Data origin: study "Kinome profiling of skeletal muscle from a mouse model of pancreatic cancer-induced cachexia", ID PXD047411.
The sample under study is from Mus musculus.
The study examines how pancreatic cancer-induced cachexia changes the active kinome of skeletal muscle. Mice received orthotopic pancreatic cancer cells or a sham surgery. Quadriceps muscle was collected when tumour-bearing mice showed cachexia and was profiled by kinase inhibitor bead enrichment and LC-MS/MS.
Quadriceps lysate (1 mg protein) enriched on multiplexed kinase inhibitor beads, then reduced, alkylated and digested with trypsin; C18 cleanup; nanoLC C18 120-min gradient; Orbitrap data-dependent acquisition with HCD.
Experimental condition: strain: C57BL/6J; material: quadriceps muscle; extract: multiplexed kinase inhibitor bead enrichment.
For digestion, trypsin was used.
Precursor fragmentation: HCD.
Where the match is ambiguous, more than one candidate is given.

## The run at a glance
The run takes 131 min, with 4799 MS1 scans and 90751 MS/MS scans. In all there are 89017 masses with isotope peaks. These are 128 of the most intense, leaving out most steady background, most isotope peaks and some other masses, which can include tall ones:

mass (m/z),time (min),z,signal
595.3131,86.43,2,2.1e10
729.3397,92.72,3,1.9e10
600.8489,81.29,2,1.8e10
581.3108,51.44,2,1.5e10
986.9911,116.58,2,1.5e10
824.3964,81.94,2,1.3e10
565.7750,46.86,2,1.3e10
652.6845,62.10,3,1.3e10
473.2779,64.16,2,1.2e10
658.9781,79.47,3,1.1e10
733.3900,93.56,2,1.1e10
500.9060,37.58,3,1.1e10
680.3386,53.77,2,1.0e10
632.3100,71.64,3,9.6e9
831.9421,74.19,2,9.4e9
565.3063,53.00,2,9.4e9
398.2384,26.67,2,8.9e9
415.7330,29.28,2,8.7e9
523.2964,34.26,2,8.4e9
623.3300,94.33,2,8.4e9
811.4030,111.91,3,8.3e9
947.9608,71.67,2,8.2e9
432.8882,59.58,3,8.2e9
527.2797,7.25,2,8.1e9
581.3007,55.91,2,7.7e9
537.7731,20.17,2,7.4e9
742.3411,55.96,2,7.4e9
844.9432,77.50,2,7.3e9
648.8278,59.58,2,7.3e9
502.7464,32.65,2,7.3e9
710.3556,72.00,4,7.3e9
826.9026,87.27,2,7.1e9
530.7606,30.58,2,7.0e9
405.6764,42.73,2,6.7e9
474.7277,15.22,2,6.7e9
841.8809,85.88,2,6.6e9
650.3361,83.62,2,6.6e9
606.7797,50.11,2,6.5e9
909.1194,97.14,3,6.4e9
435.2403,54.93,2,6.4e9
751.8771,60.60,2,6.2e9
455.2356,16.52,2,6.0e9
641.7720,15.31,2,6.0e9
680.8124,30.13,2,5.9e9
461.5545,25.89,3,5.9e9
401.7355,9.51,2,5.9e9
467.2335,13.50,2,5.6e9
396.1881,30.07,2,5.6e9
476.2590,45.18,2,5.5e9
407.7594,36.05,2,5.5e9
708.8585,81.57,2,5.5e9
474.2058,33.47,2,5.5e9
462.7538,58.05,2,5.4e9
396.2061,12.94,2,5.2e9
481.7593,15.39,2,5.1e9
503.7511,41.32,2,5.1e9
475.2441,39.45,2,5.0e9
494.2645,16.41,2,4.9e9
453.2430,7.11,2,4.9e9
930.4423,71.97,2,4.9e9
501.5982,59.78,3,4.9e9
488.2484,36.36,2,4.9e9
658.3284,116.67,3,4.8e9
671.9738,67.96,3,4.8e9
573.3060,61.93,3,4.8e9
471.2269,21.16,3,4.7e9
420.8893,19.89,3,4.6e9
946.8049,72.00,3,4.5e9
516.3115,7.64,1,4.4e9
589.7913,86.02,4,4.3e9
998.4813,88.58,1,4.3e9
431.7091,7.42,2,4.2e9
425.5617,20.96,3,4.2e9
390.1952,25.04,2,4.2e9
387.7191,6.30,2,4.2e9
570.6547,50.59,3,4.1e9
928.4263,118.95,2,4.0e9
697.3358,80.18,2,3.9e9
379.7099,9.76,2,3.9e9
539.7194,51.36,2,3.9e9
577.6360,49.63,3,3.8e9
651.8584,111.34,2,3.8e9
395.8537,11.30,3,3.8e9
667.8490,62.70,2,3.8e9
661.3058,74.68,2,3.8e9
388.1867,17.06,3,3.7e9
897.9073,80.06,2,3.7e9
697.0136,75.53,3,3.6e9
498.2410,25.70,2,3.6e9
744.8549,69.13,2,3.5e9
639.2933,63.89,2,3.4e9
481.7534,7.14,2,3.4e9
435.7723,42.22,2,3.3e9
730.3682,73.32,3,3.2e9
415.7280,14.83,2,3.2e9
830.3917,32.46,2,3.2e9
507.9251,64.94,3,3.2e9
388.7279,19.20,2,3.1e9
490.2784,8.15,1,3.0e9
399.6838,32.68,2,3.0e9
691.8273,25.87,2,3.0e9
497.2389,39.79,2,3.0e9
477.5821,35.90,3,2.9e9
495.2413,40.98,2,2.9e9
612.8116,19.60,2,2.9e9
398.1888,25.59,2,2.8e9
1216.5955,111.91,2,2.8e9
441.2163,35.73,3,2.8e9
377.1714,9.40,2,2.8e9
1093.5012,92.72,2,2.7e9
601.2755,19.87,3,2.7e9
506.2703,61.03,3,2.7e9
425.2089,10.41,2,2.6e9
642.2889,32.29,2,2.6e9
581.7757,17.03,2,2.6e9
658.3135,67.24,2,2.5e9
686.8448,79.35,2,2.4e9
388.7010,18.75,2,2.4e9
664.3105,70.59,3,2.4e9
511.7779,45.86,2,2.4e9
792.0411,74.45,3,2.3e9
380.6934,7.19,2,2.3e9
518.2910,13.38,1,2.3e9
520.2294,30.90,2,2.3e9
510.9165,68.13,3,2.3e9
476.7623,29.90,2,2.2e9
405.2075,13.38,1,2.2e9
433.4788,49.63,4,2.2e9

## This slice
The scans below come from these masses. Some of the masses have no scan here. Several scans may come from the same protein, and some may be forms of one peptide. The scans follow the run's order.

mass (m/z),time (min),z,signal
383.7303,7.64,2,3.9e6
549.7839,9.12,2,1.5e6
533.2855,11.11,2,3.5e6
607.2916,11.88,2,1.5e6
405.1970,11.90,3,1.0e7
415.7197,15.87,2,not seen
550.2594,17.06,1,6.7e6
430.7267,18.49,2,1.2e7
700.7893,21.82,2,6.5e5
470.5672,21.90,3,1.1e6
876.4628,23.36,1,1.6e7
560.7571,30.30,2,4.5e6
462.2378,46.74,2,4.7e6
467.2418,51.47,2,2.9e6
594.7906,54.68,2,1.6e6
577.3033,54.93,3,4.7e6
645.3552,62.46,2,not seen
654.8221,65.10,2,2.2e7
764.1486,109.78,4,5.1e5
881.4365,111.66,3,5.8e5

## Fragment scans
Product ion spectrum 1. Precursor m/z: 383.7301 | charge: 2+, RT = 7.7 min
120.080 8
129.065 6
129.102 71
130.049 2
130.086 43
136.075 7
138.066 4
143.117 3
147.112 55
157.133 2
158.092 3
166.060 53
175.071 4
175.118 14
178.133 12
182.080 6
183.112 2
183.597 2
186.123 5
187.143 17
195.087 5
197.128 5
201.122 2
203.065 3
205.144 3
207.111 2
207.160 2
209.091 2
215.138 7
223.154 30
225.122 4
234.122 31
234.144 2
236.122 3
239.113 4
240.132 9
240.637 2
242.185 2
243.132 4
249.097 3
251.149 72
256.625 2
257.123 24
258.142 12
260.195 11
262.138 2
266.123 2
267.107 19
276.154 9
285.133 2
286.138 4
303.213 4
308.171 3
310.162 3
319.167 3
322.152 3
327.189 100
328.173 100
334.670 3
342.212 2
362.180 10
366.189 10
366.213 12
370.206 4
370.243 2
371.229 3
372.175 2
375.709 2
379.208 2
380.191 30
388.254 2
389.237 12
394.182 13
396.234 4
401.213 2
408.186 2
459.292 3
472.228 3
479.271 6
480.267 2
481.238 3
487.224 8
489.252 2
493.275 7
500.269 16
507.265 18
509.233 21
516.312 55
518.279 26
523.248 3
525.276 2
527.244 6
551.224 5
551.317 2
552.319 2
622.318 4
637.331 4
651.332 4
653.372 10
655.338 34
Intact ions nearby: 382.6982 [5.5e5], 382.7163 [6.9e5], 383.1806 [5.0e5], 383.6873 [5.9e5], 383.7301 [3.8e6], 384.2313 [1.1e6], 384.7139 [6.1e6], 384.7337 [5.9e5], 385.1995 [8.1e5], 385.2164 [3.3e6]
First choice: LHGAQLK, probability 0.99
Protein: Obscurin (Obscn, A2AAJ9)
Ions assigned: 327.189 is y6 2+, 251.149 is b2, 129.102 is y1-H2O, 147.112 is y1, 516.312 is y5, 130.086 is y1-NH3, 223.154 is a2, 257.123 is internal-GAQ, 507.265 is b5, 394.182 is internal-HGAQ, 260.195 is y2, 653.372 is y6, 479.271 is a5, 370.206 is internal-GAQL, 308.171 is b3, 459.292 is y4, 371.229 is y3-NH3, 379.208 is b4, 242.185 is y2-H2O, 266.123 is internal-HGA, 370.243 is y3-H2O, 388.254 is y3, 489.252 is b5-H2O

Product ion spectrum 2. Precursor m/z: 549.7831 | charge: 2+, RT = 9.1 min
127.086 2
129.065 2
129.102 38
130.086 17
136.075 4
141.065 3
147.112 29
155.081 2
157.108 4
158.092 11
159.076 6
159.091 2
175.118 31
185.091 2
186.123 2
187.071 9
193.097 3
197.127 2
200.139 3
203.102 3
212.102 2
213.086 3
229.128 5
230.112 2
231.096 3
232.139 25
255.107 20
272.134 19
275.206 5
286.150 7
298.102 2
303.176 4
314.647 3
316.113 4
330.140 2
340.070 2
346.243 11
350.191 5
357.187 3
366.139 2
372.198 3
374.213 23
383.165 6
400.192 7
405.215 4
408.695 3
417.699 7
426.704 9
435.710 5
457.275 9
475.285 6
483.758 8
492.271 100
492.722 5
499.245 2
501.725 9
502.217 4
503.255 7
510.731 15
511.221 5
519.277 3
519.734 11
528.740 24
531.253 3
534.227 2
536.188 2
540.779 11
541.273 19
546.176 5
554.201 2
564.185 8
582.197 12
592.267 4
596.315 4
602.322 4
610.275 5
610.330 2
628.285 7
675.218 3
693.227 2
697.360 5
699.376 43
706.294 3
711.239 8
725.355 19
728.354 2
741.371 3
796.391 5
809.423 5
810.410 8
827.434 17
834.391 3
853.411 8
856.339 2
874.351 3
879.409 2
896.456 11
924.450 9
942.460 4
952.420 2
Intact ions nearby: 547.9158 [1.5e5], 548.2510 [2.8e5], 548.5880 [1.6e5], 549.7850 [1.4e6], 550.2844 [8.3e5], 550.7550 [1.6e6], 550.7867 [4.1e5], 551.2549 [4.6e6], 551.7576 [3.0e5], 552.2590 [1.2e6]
First choice: DRQPVEAGAR, probability 0.99
Protein: Obscurin (Obscn, A2AAJ9)
Ions assigned: 492.271 is y9 2+, 699.376 is y7, 175.118 is y1, 374.213 is y4, 255.107 is b2-NH3, 272.134 is b2, 725.355 is b6, 541.273 is precursor-NH3 2+, 827.434 is y8, 540.779 is precursor-H2O 2+, 158.092 is y1-NH3, 896.456 is a9, 924.450 is b9, 810.410 is y8-NH3, 853.411 is b8, 483.758 is y9-NH3 2+, 400.192 is b3, 286.150 is y3-NH3, 503.255 is y5, 383.165 is b3-NH3, 796.391 is b7, 229.128 is y2-NH3, 350.191 is y7 2+, 809.423 is y8-H2O, 697.360 is a6, 596.315 is b5, 157.108 is y1-H2O, 602.322 is y6, 405.215 is y8-H2O 2+, 303.176 is y3, 357.187 is y4-NH3, 372.198 is a3, 129.065 is internal-AG, 197.127 is internal-PV

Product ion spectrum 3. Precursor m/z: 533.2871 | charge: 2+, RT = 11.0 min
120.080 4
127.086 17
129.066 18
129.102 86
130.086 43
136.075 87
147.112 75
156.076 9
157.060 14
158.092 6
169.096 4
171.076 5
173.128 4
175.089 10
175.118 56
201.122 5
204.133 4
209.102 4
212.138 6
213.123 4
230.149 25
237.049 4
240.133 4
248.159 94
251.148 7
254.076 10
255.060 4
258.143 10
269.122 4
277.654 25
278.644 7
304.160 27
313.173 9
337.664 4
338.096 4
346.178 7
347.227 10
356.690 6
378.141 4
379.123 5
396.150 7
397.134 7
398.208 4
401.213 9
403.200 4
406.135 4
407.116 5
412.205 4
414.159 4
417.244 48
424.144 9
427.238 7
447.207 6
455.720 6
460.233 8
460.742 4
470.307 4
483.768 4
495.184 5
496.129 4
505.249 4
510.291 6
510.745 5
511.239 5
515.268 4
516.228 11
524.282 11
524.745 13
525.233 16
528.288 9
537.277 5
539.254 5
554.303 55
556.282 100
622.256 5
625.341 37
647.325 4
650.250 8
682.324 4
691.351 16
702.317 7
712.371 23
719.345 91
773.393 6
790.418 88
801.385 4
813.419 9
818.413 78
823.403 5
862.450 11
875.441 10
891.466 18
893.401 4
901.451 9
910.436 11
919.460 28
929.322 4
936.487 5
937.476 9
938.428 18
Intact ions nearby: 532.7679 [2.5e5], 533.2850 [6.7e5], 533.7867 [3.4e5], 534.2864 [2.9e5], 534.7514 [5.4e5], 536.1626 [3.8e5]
First choice: RVGNEYVTK, probability 0.99
Protein: Myosin-7B (Myh7b, A2AQP0)
Ions assigned: 556.282 is b5, 248.159 is y2, 719.345 is b6, 790.418 is a7, 136.075 is imm. Y, 129.102 is y1-H2O, 818.413 is b7, 147.112 is y1, 130.086 is y1-NH3, 919.460 is b8, 230.149 is y2-H2O, 891.466 is a8, 691.351 is a6, 524.282 is precursor-H2O 2+, 347.227 is y3, 901.451 is b8-H2O, 528.288 is a5, 460.233 is b8 2+, 427.238 is b4, 278.644 is b5 2+, 702.317 is b6-NH3, 510.291 is y4, 201.122 is internal-VT, 539.254 is b5-NH3, 801.385 is b7-NH3, 173.128 is internal-VT-CO

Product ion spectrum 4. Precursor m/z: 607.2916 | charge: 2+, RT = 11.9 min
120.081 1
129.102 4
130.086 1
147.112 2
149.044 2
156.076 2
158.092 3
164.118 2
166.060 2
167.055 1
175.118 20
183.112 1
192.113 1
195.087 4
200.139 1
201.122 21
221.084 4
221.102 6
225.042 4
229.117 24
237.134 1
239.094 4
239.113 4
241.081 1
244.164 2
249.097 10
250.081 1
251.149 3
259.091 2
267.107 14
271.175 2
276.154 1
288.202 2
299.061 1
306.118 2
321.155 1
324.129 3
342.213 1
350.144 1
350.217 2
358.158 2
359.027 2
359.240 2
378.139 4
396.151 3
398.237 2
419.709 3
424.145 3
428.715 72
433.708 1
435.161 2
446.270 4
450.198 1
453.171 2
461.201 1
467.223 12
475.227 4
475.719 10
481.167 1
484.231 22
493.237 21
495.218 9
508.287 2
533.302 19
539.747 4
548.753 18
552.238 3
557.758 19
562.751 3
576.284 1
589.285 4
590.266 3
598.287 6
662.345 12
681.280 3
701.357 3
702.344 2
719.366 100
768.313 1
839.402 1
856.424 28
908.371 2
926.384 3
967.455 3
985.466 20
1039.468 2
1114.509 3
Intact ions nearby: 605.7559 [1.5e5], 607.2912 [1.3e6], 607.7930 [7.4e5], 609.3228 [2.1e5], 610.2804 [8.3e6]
First choice: VEEHGESSALR, probability 0.99
Protein: Obscurin (Obscn, A2AAJ9)
Ions assigned: 719.366 is y7, 428.715 is y8 2+, 856.424 is y8, 229.117 is b2, 484.231 is y9-H2O 2+, 201.122 is a2, 493.237 is y9 2+, 175.118 is y1, 985.466 is y9, 557.758 is y10 2+, 533.302 is y5, 548.753 is y10-H2O 2+, 267.107 is internal-EH, 662.345 is y6, 467.223 is a4, 249.097 is internal-EH-H2O, 495.218 is b4, 598.287 is precursor-H2O 2+, 446.270 is y4, 378.139 is internal-EEH-H2O, 239.113 is internal-EH-CO, 195.087 is internal-HG, 158.092 is y1-NH3, 681.280 is b6, 1114.509 is y10, 396.151 is internal-EEH, 419.709 is y8-H2O 2+, 926.384 is b9, 967.455 is y9-H2O, 552.238 is b5, 324.129 is internal-EHG, 701.357 is y7-H2O, 271.175 is y2-NH3, 908.371 is b9-H2O, 358.158 is b3, 259.091 is internal-EE, 702.344 is y7-NH3, 359.240 is y3, 453.171 is internal-EEHG, 288.202 is y2, 1039.468 is b10, 306.118 is internal-EHG-H2O, 768.313 is b7, 839.402 is y8-NH3, 342.213 is y3-NH3, 241.081 is internal-EE-H2O

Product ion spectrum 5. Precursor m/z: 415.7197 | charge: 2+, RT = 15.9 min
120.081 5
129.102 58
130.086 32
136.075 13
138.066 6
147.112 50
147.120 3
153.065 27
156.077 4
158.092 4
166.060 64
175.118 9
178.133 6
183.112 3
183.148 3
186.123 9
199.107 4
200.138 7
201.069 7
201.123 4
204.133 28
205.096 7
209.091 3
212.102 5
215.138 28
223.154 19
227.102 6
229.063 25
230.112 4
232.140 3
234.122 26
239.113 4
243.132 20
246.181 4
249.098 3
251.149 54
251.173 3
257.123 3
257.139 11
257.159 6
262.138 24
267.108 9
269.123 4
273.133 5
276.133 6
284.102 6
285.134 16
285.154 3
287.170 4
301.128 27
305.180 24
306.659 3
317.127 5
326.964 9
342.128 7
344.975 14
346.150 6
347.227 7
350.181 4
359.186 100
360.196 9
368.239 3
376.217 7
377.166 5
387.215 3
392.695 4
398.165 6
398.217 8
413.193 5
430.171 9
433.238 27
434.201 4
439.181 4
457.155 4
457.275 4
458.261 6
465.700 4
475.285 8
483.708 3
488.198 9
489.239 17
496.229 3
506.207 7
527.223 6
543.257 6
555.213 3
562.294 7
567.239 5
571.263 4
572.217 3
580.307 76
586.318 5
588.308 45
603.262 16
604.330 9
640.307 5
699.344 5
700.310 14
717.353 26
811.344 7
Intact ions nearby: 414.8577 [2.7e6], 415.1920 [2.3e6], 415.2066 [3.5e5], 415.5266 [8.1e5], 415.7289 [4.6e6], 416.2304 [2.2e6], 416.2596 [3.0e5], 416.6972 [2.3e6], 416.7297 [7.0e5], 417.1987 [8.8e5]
First choice: LEVEQGR, probability 0.99
Protein: a variant or close relative of Obscurin (Obscn, A2AAJ9)
Ions assigned: 588.308 is y5, 215.138 is a2, 717.353 is y6, 243.132 is b2, 489.239 is y4, 175.118 is y1, 360.196 is y3, 699.344 is y6-H2O, 158.092 is y1-NH3, 232.140 is y2
Looks chimeric with: IHFGATGK, charge 2, m/z 415.73; its peaks: 147.112 is y1, 204.133 is y2, 251.149 is b2, 305.180 is y3, 376.217 is y4, 398.217 is b3, 433.238 is y5, 580.307 is y6

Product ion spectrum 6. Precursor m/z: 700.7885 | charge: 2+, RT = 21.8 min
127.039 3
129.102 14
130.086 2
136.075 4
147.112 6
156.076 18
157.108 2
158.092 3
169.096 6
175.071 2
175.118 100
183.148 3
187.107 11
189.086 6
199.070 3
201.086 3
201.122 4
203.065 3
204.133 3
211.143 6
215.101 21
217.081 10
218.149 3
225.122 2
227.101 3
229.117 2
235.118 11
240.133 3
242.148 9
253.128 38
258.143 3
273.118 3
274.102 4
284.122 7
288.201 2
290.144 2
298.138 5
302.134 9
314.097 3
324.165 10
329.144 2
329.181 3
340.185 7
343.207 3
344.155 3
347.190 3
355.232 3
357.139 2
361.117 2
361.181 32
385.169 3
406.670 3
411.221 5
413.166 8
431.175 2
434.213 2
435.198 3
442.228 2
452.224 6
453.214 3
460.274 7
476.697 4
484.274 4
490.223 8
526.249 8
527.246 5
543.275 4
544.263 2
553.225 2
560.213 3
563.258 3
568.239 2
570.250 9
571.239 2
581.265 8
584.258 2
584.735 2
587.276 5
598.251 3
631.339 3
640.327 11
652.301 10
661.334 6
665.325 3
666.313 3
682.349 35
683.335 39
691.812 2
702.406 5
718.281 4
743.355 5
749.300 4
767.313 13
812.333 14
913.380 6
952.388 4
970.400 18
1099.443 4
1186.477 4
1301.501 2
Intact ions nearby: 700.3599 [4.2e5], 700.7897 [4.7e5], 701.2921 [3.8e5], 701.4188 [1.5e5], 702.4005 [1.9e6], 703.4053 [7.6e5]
First choice: VDSEGTC[+57.0215]AEQAPH, probability 0.99
Protein: Obscurin (Obscn, A2AAJ9)
Ions assigned: 253.128 is y2, 215.101 is b2, 156.076 is y1, 970.400 is y9, 812.333 is y7, 235.118 is y2-H2O, 187.107 is a2, 324.165 is y3, 652.301 is y6, 302.134 is b3, 581.265 is y5, 413.166 is b4-H2O, 284.122 is b3-H2O, 913.380 is y8, 452.224 is y4, 476.697 is y9-H2O 2+, 274.102 is internal-SEG, 1186.477 is y11, 1099.443 is y10, 952.388 is y9-H2O, 435.198 is y4-NH3, 563.258 is y5-H2O, 406.670 is y7 2+, 571.239 is b6-H2O, 1301.501 is y12, 584.735 is y11-H2O 2+, 431.175 is b4, 434.213 is y4-H2O, 329.144 is internal-AEQ, 361.117 is internal-C[+57.0215]AE

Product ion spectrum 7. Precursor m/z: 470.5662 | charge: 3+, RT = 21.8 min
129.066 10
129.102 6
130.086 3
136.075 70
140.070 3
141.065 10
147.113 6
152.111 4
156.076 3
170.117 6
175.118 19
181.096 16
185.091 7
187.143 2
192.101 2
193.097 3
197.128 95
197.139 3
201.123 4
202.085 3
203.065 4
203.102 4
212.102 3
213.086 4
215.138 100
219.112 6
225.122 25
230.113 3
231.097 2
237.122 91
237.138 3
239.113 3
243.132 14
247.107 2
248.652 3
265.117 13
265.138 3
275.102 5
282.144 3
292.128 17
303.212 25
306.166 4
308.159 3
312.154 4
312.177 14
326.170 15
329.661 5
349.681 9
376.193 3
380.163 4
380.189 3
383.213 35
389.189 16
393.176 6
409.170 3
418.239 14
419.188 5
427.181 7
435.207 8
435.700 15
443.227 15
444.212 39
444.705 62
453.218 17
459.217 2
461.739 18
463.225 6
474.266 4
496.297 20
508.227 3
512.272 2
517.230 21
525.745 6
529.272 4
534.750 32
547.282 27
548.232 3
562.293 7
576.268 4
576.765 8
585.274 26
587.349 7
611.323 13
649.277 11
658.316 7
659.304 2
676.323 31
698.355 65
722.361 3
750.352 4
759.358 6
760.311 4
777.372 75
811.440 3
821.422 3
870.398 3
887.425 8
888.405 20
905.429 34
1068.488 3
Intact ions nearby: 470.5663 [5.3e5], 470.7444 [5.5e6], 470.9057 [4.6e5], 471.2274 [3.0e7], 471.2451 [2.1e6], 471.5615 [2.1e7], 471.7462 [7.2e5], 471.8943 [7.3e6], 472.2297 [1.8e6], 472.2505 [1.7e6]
First choice: ELVYQTEEDRK, probability 0.99
Protein: Myosin-7B (Myh7b, A2AQP0)
Ions assigned: 215.138 is a2, 777.372 is y6, 136.075 is imm. Y, 444.705 is y7-NH3 2+, 444.212 is y7-H2O 2+, 905.429 is y7, 534.750 is y8 2+, 676.323 is y5, 547.282 is y4, 303.212 is y2, 225.122 is b2-H2O, 888.405 is y7-NH3, 453.218 is y7 2+, 292.128 is internal-YQ, 389.189 is y6 2+, 418.239 is y3, 243.132 is b2, 887.425 is y7-H2O, 658.316 is y5-H2O, 525.745 is y8-H2O 2+, 393.176 is internal-YQT, 759.358 is y6-H2O, 129.102 is y1-H2O, 147.113 is y1, 329.661 is y5-H2O 2+, 213.086 is internal-TE-H2O, 203.102 is internal-TE-CO, 152.111 is y2 2+, 529.272 is y4-H2O, 212.102 is internal-QT-H2O, 1068.488 is y8, 230.113 is internal-QT, 265.138 is y4-H2O 2+, 130.086 is y1-NH3, 231.097 is internal-TE
Looks chimeric with: ELSDIAHR, charge 2, m/z 470.75; its peaks: 175.118 is y1, 312.177 is y2, 383.213 is y3, 496.297 is y4, 611.323 is y5, 698.355 is y6, 811.440 is y7

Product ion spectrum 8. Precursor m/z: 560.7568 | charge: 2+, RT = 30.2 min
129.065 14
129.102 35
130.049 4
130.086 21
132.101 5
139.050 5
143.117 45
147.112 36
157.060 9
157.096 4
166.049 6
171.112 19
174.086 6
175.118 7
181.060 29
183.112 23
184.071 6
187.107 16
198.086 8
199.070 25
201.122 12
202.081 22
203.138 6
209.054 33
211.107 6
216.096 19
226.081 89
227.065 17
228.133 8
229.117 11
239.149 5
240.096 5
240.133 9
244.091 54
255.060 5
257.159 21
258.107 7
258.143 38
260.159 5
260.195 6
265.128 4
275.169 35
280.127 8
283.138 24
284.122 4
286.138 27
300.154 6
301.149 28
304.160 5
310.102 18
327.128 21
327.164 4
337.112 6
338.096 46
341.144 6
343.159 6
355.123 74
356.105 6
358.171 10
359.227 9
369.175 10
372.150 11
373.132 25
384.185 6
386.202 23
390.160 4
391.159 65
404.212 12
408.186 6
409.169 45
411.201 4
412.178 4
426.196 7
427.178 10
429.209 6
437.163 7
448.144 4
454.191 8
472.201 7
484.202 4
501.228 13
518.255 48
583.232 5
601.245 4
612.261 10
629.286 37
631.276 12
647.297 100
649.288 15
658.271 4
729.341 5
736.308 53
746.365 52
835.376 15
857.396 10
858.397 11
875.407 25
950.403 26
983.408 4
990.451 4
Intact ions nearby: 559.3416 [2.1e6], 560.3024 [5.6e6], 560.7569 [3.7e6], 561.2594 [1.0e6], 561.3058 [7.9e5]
First choice: GLDVSSEEER, probability 0.80
Protein: Ribosyldihydronicotinamide dehydrogenase [quinone] (Nqo2, Q9JI75), if the peptide is right
Ions assigned: 736.308 is y6, 143.117 is a2, 258.143 is a3, 286.138 is b3, 950.403 is y8, 171.112 is b2, 835.376 is y7, 175.118 is y1, 304.160 is y2

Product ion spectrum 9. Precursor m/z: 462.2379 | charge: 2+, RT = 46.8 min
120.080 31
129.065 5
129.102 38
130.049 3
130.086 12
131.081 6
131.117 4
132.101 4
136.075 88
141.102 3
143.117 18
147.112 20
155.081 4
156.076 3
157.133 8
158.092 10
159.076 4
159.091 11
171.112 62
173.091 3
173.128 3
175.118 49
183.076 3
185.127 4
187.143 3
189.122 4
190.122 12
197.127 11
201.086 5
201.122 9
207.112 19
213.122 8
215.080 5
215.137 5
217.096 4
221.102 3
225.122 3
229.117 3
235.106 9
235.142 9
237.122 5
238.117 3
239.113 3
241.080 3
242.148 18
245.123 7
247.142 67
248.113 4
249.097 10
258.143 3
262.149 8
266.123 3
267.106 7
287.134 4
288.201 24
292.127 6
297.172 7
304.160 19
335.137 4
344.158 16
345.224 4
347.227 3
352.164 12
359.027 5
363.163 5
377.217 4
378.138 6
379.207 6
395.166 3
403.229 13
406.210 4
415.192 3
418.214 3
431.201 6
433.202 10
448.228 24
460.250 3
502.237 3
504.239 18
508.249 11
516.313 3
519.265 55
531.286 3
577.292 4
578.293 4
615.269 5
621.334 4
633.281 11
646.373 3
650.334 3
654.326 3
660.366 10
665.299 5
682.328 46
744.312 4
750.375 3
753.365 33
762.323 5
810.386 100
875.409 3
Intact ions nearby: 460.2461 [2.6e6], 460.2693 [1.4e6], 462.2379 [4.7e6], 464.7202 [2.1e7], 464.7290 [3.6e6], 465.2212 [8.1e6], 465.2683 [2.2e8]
First choice: LGAYAWSR, probability 0.99
Protein: Obscurin (Obscn, A2AAJ9)
Ions assigned: 810.386 is y7, 136.075 is imm. Y, 171.112 is b2, 519.265 is y4, 175.118 is y1, 682.328 is y5, 753.365 is y6, 448.228 is y3, 207.112 is internal-AY-CO, 242.148 is b3, 143.117 is a2, 159.091 is imm. W, 158.092 is y1-NH3, 235.106 is internal-AY, 262.149 is y2, 245.123 is y2-NH3, 431.201 is y3-NH3, 292.127 is internal-GAY, 363.163 is internal-GAYA, 665.299 is y5-NH3, 129.065 is internal-GA, 502.237 is y4-NH3
Looks chimeric with: IQHELEEAEER, charge 3, m/z 461.55; its peaks: 304.160 is y2, 379.207 is b3, 433.202 is y3, 504.239 is y4, 508.249 is b4, 621.334 is b5, 633.281 is y5, 750.375 is b6, 762.323 is y6, 875.409 is y7

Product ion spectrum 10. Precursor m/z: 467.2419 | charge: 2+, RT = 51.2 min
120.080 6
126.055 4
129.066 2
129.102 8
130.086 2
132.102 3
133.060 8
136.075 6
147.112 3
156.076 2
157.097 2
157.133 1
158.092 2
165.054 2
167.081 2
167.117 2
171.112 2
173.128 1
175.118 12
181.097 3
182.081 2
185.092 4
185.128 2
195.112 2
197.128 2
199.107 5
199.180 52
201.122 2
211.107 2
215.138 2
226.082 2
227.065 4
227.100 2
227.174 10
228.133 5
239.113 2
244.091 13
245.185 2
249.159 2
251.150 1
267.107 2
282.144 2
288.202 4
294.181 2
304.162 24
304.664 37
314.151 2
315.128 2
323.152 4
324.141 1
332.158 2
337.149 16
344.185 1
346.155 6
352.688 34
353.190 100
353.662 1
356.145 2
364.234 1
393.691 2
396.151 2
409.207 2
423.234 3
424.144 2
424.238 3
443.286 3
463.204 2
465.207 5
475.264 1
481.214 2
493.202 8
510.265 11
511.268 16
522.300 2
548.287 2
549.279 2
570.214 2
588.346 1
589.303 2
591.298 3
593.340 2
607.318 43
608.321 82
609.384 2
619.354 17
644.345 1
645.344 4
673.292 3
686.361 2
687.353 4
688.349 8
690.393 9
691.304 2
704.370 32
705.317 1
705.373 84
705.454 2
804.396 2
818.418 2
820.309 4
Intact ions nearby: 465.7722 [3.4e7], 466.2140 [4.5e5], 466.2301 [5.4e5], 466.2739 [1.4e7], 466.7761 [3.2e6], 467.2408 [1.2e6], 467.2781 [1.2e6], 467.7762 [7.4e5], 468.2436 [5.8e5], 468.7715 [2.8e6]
First choice: DQAPSFLR, probability 0.90
Protein: a variant or close relative of Obscurin (Obscn, A2AAJ9)
Ions assigned: 619.354 is y5, 244.091 is b2, 175.118 is y1, 690.393 is y6, 120.080 is imm. F, 227.065 is b2-NH3, 288.202 is y2, 226.082 is b2-H2O, 315.128 is b3, 522.300 is y4, 158.092 is y1-NH3

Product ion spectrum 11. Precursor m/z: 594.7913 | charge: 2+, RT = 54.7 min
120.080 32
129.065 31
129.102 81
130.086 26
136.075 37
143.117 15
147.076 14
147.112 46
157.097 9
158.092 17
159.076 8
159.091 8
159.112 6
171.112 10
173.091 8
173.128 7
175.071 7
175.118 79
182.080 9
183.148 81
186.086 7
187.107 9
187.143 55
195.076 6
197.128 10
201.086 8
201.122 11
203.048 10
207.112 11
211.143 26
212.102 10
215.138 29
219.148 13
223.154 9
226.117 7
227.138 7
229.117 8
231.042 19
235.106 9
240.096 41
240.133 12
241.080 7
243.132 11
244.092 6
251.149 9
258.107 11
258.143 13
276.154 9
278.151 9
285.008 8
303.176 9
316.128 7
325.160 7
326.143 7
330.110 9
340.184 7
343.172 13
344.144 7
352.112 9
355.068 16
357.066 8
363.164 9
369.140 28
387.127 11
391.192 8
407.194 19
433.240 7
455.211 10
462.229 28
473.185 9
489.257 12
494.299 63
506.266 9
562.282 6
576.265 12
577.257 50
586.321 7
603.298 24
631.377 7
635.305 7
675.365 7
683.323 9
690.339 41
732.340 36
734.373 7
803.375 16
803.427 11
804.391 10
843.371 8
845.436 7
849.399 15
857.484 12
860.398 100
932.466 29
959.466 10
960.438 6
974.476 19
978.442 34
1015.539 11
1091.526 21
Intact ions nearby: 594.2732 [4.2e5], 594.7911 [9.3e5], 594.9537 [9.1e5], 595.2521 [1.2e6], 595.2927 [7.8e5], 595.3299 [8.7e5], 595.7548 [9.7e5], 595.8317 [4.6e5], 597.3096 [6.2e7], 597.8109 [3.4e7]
First choice: PLEDVEVMEK, probability 0.99
Protein: a variant or close relative of Obscurin (Obscn, A2AAJ9)
Ions assigned: 129.102 is y1-H2O, 183.148 is a2, 147.112 is y1, 978.442 is y8, 211.143 is b2, 130.086 is y1-NH3, 1091.526 is y9, 407.194 is y3, 849.399 is y7, 258.143 is y2-H2O, 455.211 is b4, 506.266 is y4, 683.323 is b6, 276.154 is y2, 734.373 is y6, 635.305 is y5, 340.184 is b3, 960.438 is y8-H2O

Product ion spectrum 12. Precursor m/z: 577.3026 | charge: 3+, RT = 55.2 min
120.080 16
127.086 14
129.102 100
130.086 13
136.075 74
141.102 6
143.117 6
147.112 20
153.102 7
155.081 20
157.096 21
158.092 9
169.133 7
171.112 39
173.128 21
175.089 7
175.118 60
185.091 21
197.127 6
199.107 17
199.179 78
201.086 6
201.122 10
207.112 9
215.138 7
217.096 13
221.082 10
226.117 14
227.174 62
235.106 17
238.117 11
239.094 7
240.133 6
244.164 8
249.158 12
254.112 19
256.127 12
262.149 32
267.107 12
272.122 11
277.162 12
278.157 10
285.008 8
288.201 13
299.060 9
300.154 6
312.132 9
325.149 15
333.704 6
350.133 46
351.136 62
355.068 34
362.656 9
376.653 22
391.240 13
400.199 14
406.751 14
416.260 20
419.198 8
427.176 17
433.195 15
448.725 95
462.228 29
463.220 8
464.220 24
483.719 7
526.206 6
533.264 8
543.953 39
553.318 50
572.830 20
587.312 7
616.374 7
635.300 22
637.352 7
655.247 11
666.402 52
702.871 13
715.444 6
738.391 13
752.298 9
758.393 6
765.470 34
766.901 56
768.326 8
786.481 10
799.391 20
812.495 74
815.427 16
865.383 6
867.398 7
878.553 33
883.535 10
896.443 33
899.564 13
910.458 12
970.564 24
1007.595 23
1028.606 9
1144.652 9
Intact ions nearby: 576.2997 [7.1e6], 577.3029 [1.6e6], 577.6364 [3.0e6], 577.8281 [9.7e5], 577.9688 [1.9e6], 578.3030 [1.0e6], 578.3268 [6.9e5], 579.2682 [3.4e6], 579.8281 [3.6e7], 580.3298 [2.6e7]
First choice: TPGVM[+15.9949]DSFLVLHQLR as its M+1 isotope, probability 0.70; TP[+15.9949]GVMDSFLVLHQLR as its M+1 isotope, probability 0.20
Protein: Myosin-7B (Myh7b, A2AQP0)
Ions assigned for the leading candidate: 175.118 is y1, 666.402 is y5, 553.318 is y4, 171.112 is a2, 765.470 is y6, 878.553 is y7, 416.260 is y3, 199.107 is b2, 120.080 is imm. F, 288.201 is y2, 277.162 is y4 2+, 256.127 is b3, 238.117 is b3-H2O, 158.092 is y1-NH3, 333.704 is y5 2+

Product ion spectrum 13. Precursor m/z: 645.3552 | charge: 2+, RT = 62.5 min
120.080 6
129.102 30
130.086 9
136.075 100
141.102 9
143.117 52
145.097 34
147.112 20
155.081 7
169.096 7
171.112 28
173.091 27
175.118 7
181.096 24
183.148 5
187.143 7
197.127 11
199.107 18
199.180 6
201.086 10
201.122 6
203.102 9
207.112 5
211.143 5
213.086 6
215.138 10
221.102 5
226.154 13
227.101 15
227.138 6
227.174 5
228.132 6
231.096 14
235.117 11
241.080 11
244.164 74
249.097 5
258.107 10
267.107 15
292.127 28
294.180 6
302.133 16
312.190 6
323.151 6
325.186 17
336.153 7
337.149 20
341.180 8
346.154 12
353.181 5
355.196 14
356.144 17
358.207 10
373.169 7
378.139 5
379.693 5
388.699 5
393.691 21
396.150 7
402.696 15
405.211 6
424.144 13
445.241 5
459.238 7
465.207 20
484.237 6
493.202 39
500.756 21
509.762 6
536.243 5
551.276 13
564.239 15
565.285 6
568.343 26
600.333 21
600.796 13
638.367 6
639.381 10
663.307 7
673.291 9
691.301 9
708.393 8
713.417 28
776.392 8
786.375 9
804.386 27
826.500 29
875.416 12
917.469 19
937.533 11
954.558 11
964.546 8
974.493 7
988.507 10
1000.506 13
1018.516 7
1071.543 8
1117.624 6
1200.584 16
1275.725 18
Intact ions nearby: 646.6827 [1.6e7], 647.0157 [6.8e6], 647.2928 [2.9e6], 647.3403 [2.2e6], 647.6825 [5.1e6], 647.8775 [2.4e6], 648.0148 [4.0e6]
First choice: TAYQLLVQEPK, probability 0.99
Protein: a variant or close relative of Obscurin (Obscn, A2AAJ9)
Ions assigned: 136.075 is imm. Y, 244.164 is y2, 145.097 is a2, 129.102 is y1-H2O, 826.500 is y7, 713.417 is y6, 173.091 is b2, 600.333 is y5, 147.112 is y1, 355.196 is y3-H2O, 226.154 is y2-H2O, 954.558 is y8, 937.533 is y8-NH3, 130.086 is y1-NH3, 155.081 is b2-H2O, 336.153 is b3, 227.138 is y2-NH3, 1117.624 is y9, 484.237 is y4-NH3, 405.211 is internal-YQL

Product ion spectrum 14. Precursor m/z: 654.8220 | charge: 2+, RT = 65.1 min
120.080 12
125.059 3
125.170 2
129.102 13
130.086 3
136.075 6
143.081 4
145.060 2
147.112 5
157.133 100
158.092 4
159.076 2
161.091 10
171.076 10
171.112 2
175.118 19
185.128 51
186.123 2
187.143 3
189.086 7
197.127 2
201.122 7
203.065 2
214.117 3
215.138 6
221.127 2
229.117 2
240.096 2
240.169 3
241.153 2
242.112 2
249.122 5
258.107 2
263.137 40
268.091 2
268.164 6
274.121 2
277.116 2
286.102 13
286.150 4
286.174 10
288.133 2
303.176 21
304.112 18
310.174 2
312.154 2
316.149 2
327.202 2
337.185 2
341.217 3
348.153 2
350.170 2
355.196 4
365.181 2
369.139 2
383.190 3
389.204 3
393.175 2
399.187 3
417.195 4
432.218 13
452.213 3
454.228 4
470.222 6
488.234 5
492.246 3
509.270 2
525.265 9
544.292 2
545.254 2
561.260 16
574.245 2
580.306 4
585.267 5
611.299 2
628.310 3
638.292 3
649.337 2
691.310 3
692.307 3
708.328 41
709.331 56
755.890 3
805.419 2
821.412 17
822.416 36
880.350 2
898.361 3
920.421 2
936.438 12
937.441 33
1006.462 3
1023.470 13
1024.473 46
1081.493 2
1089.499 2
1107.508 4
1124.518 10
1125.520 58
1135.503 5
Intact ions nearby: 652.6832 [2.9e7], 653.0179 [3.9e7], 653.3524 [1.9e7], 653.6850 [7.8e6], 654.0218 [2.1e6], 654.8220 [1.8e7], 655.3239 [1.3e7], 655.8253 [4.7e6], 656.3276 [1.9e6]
First choice: ALTSDIFEEQR, probability 0.99
Protein: Ribosyldihydronicotinamide dehydrogenase [quinone] (Nqo2, Q9JI75)
Ions assigned: 157.133 is a2, 185.128 is b2, 708.328 is y5, 303.176 is y2, 175.118 is y1, 304.112 is internal-TSD, 821.412 is y6, 561.260 is y4, 1023.470 is y8, 286.102 is internal-TSD-H2O, 432.218 is y3, 936.438 is y7, 120.080 is imm. F, 161.091 is internal-TS-CO, 171.076 is internal-TS-H2O, 1124.518 is y9, 286.174 is b3, 189.086 is internal-TS, 201.122 is internal-DI-CO, 215.138 is internal-LT, 470.222 is b5-H2O, 268.164 is b3-H2O, 249.122 is internal-FE-CO, 488.234 is b5, 417.195 is internal-LTSD, 355.196 is b4-H2O, 286.150 is y2-NH3, 158.092 is y1-NH3, 187.143 is internal-LT-CO, 1006.462 is b9, 197.127 is internal-LT-H2O, 229.117 is internal-DI, 316.149 is internal-SDI, 203.065 is internal-SD, 258.107 is internal-EQ, 277.116 is internal-FE, 240.096 is internal-EQ-H2O

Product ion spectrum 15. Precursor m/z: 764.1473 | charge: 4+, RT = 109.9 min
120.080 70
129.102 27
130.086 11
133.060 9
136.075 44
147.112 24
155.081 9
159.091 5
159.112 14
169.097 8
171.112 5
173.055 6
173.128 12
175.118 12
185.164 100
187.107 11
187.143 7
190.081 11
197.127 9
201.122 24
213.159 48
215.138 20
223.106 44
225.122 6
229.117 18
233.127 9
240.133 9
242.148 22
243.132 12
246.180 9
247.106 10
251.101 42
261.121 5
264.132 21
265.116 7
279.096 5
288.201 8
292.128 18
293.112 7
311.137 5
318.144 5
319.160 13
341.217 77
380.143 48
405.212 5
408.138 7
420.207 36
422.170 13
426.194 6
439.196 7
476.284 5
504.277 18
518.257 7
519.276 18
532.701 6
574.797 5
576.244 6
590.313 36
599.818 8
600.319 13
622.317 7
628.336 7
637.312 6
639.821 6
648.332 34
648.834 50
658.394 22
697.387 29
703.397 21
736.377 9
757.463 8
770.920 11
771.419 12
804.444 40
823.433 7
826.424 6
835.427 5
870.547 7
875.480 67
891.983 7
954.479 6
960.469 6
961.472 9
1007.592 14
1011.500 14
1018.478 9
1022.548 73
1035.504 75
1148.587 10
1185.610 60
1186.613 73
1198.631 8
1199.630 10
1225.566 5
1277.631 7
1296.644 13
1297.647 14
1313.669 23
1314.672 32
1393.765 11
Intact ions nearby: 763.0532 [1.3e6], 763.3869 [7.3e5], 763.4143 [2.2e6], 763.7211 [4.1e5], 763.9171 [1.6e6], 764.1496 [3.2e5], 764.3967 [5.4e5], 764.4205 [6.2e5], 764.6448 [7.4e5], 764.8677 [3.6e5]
First choice: VSAINHFGQGPYLEFPGTMHLVPMLAVK, probability 0.99
Protein: Obscurin (Obscn, A2AAJ9)
Ions assigned: 120.080 is imm. F, 136.075 is imm. Y, 697.387 is y13 2+, 129.102 is y1-H2O, 147.112 is y1, 658.394 is y6, 159.112 is y3 2+, 1011.500 is b10, 771.419 is y14 2+ isotope, 1393.765 is y13, 770.920 is y14 2+, 187.107 is b2, 130.086 is y1-NH3, 246.180 is y2, 240.133 is b3-H2O, 169.097 is b2-H2O, 757.463 is y7, 870.547 is y8, 891.983 is y16 2+, 954.479 is b9, 826.424 is b8
Looks chimeric with: VIQYFATIAVTGDK, charge 2, m/z 763.41; its peaks: 213.159 is b2, 319.160 is y3, 341.217 is b3, 420.207 is y4, 504.277 is b4, 519.276 is y5, 590.313 is y6, 703.397 is y7, 804.444 is y8, 823.433 is b7, 875.480 is y9, 1022.548 is y10, 1185.610 is y11, 1313.669 is y12

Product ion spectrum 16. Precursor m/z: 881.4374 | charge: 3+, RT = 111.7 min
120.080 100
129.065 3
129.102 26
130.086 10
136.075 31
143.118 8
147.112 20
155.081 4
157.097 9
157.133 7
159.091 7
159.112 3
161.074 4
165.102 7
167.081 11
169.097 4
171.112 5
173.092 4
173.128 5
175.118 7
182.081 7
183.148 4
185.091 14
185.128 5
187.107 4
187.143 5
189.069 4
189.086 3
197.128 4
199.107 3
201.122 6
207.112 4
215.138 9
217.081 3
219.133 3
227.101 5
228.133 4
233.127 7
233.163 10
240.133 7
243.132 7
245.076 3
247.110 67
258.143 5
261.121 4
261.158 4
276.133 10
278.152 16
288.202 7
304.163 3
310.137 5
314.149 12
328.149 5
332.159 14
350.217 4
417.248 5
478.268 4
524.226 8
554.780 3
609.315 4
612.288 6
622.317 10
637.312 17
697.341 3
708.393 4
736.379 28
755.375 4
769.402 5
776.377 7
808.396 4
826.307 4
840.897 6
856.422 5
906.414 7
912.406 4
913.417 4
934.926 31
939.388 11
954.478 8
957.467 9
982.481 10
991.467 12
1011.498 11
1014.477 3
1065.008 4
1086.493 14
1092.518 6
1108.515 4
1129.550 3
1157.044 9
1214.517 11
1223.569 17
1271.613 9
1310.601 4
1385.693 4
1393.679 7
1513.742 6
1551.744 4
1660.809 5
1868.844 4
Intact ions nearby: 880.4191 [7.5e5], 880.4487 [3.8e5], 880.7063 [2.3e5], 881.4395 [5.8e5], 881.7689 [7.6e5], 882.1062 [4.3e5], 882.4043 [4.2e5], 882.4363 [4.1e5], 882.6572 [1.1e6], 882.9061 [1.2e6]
Relative to scan 15, this peptide measures about 411.27 Da lighter. Shared peaks include that scan's b2, b9 and b10. Shifted by that mass: that scan's y13 to 982.481 (y9 here).
First choice: VSAINHFGQGPYLEFPGTMHLVPM, probability 0.90
Protein: Obscurin (Obscn, A2AAJ9)
Ions assigned: 120.080 is imm. F, 247.110 is y2, 136.075 is imm. Y, 637.312 is internal-PGTMHL, 1011.498 is b10, 982.481 is y9, 1271.613 is b12, 954.478 is b9, 524.226 is internal-PGTMH, 240.133 is b3-H2O, 1513.742 is b14, 1092.518 is b20 2+, 258.143 is b3, 769.402 is b7, 1660.809 is b15, 187.107 is b2, 350.217 is internal-HLV, 169.097 is b2-H2O, 554.780 is b11 2+, 1129.550 is y10, 159.112 is a2

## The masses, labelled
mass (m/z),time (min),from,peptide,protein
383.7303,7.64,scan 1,LHGAQLK,Obscn
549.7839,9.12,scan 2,DRQPVEAGAR,Obscn
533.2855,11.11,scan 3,RVGNEYVTK,Myh7b
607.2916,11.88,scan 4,VEEHGESSALR,Obscn
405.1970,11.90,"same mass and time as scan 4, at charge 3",VEEHGESSALR,Obscn
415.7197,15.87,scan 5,LEVEQGR,a variant or close relative of Obscn
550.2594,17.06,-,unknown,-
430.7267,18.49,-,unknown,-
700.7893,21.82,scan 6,VDSEGTC[+57.0215]AEQAPH,Obscn
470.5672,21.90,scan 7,ELVYQTEEDRK,Myh7b
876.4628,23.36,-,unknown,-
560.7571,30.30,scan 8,GLDVSSEEER (uncertain),"Nqo2, if the peptide is right"
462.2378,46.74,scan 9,LGAYAWSR,Obscn
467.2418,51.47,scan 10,DQAPSFLR,a variant or close relative of Obscn
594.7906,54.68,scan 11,PLEDVEVMEK,a variant or close relative of Obscn
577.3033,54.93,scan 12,TPGVM[+15.9949]DSFLVLHQLR as its M+1 isotope (site uncertain),Myh7b
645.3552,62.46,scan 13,TAYQLLVQEPK,a variant or close relative of Obscn
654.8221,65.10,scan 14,ALTSDIFEEQR,Nqo2
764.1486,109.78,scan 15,VSAINHFGQGPYLEFPGTMHLVPMLAVK,Obscn
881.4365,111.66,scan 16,VSAINHFGQGPYLEFPGTMHLVPM,Obscn

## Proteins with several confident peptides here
- Scans 1, 2, 4, 5, 6, 9, 10, 11, 13, 15 and 16: 11 peptides of Obscurin (Obscn, A2AAJ9) or of its close relatives.
- Scans 3, 7 and 12: 3 peptides of Myosin-7B (Myh7b, A2AQP0). These scans cover residues 408-416, 687-701 and 1856-1866 of its 1941 residues.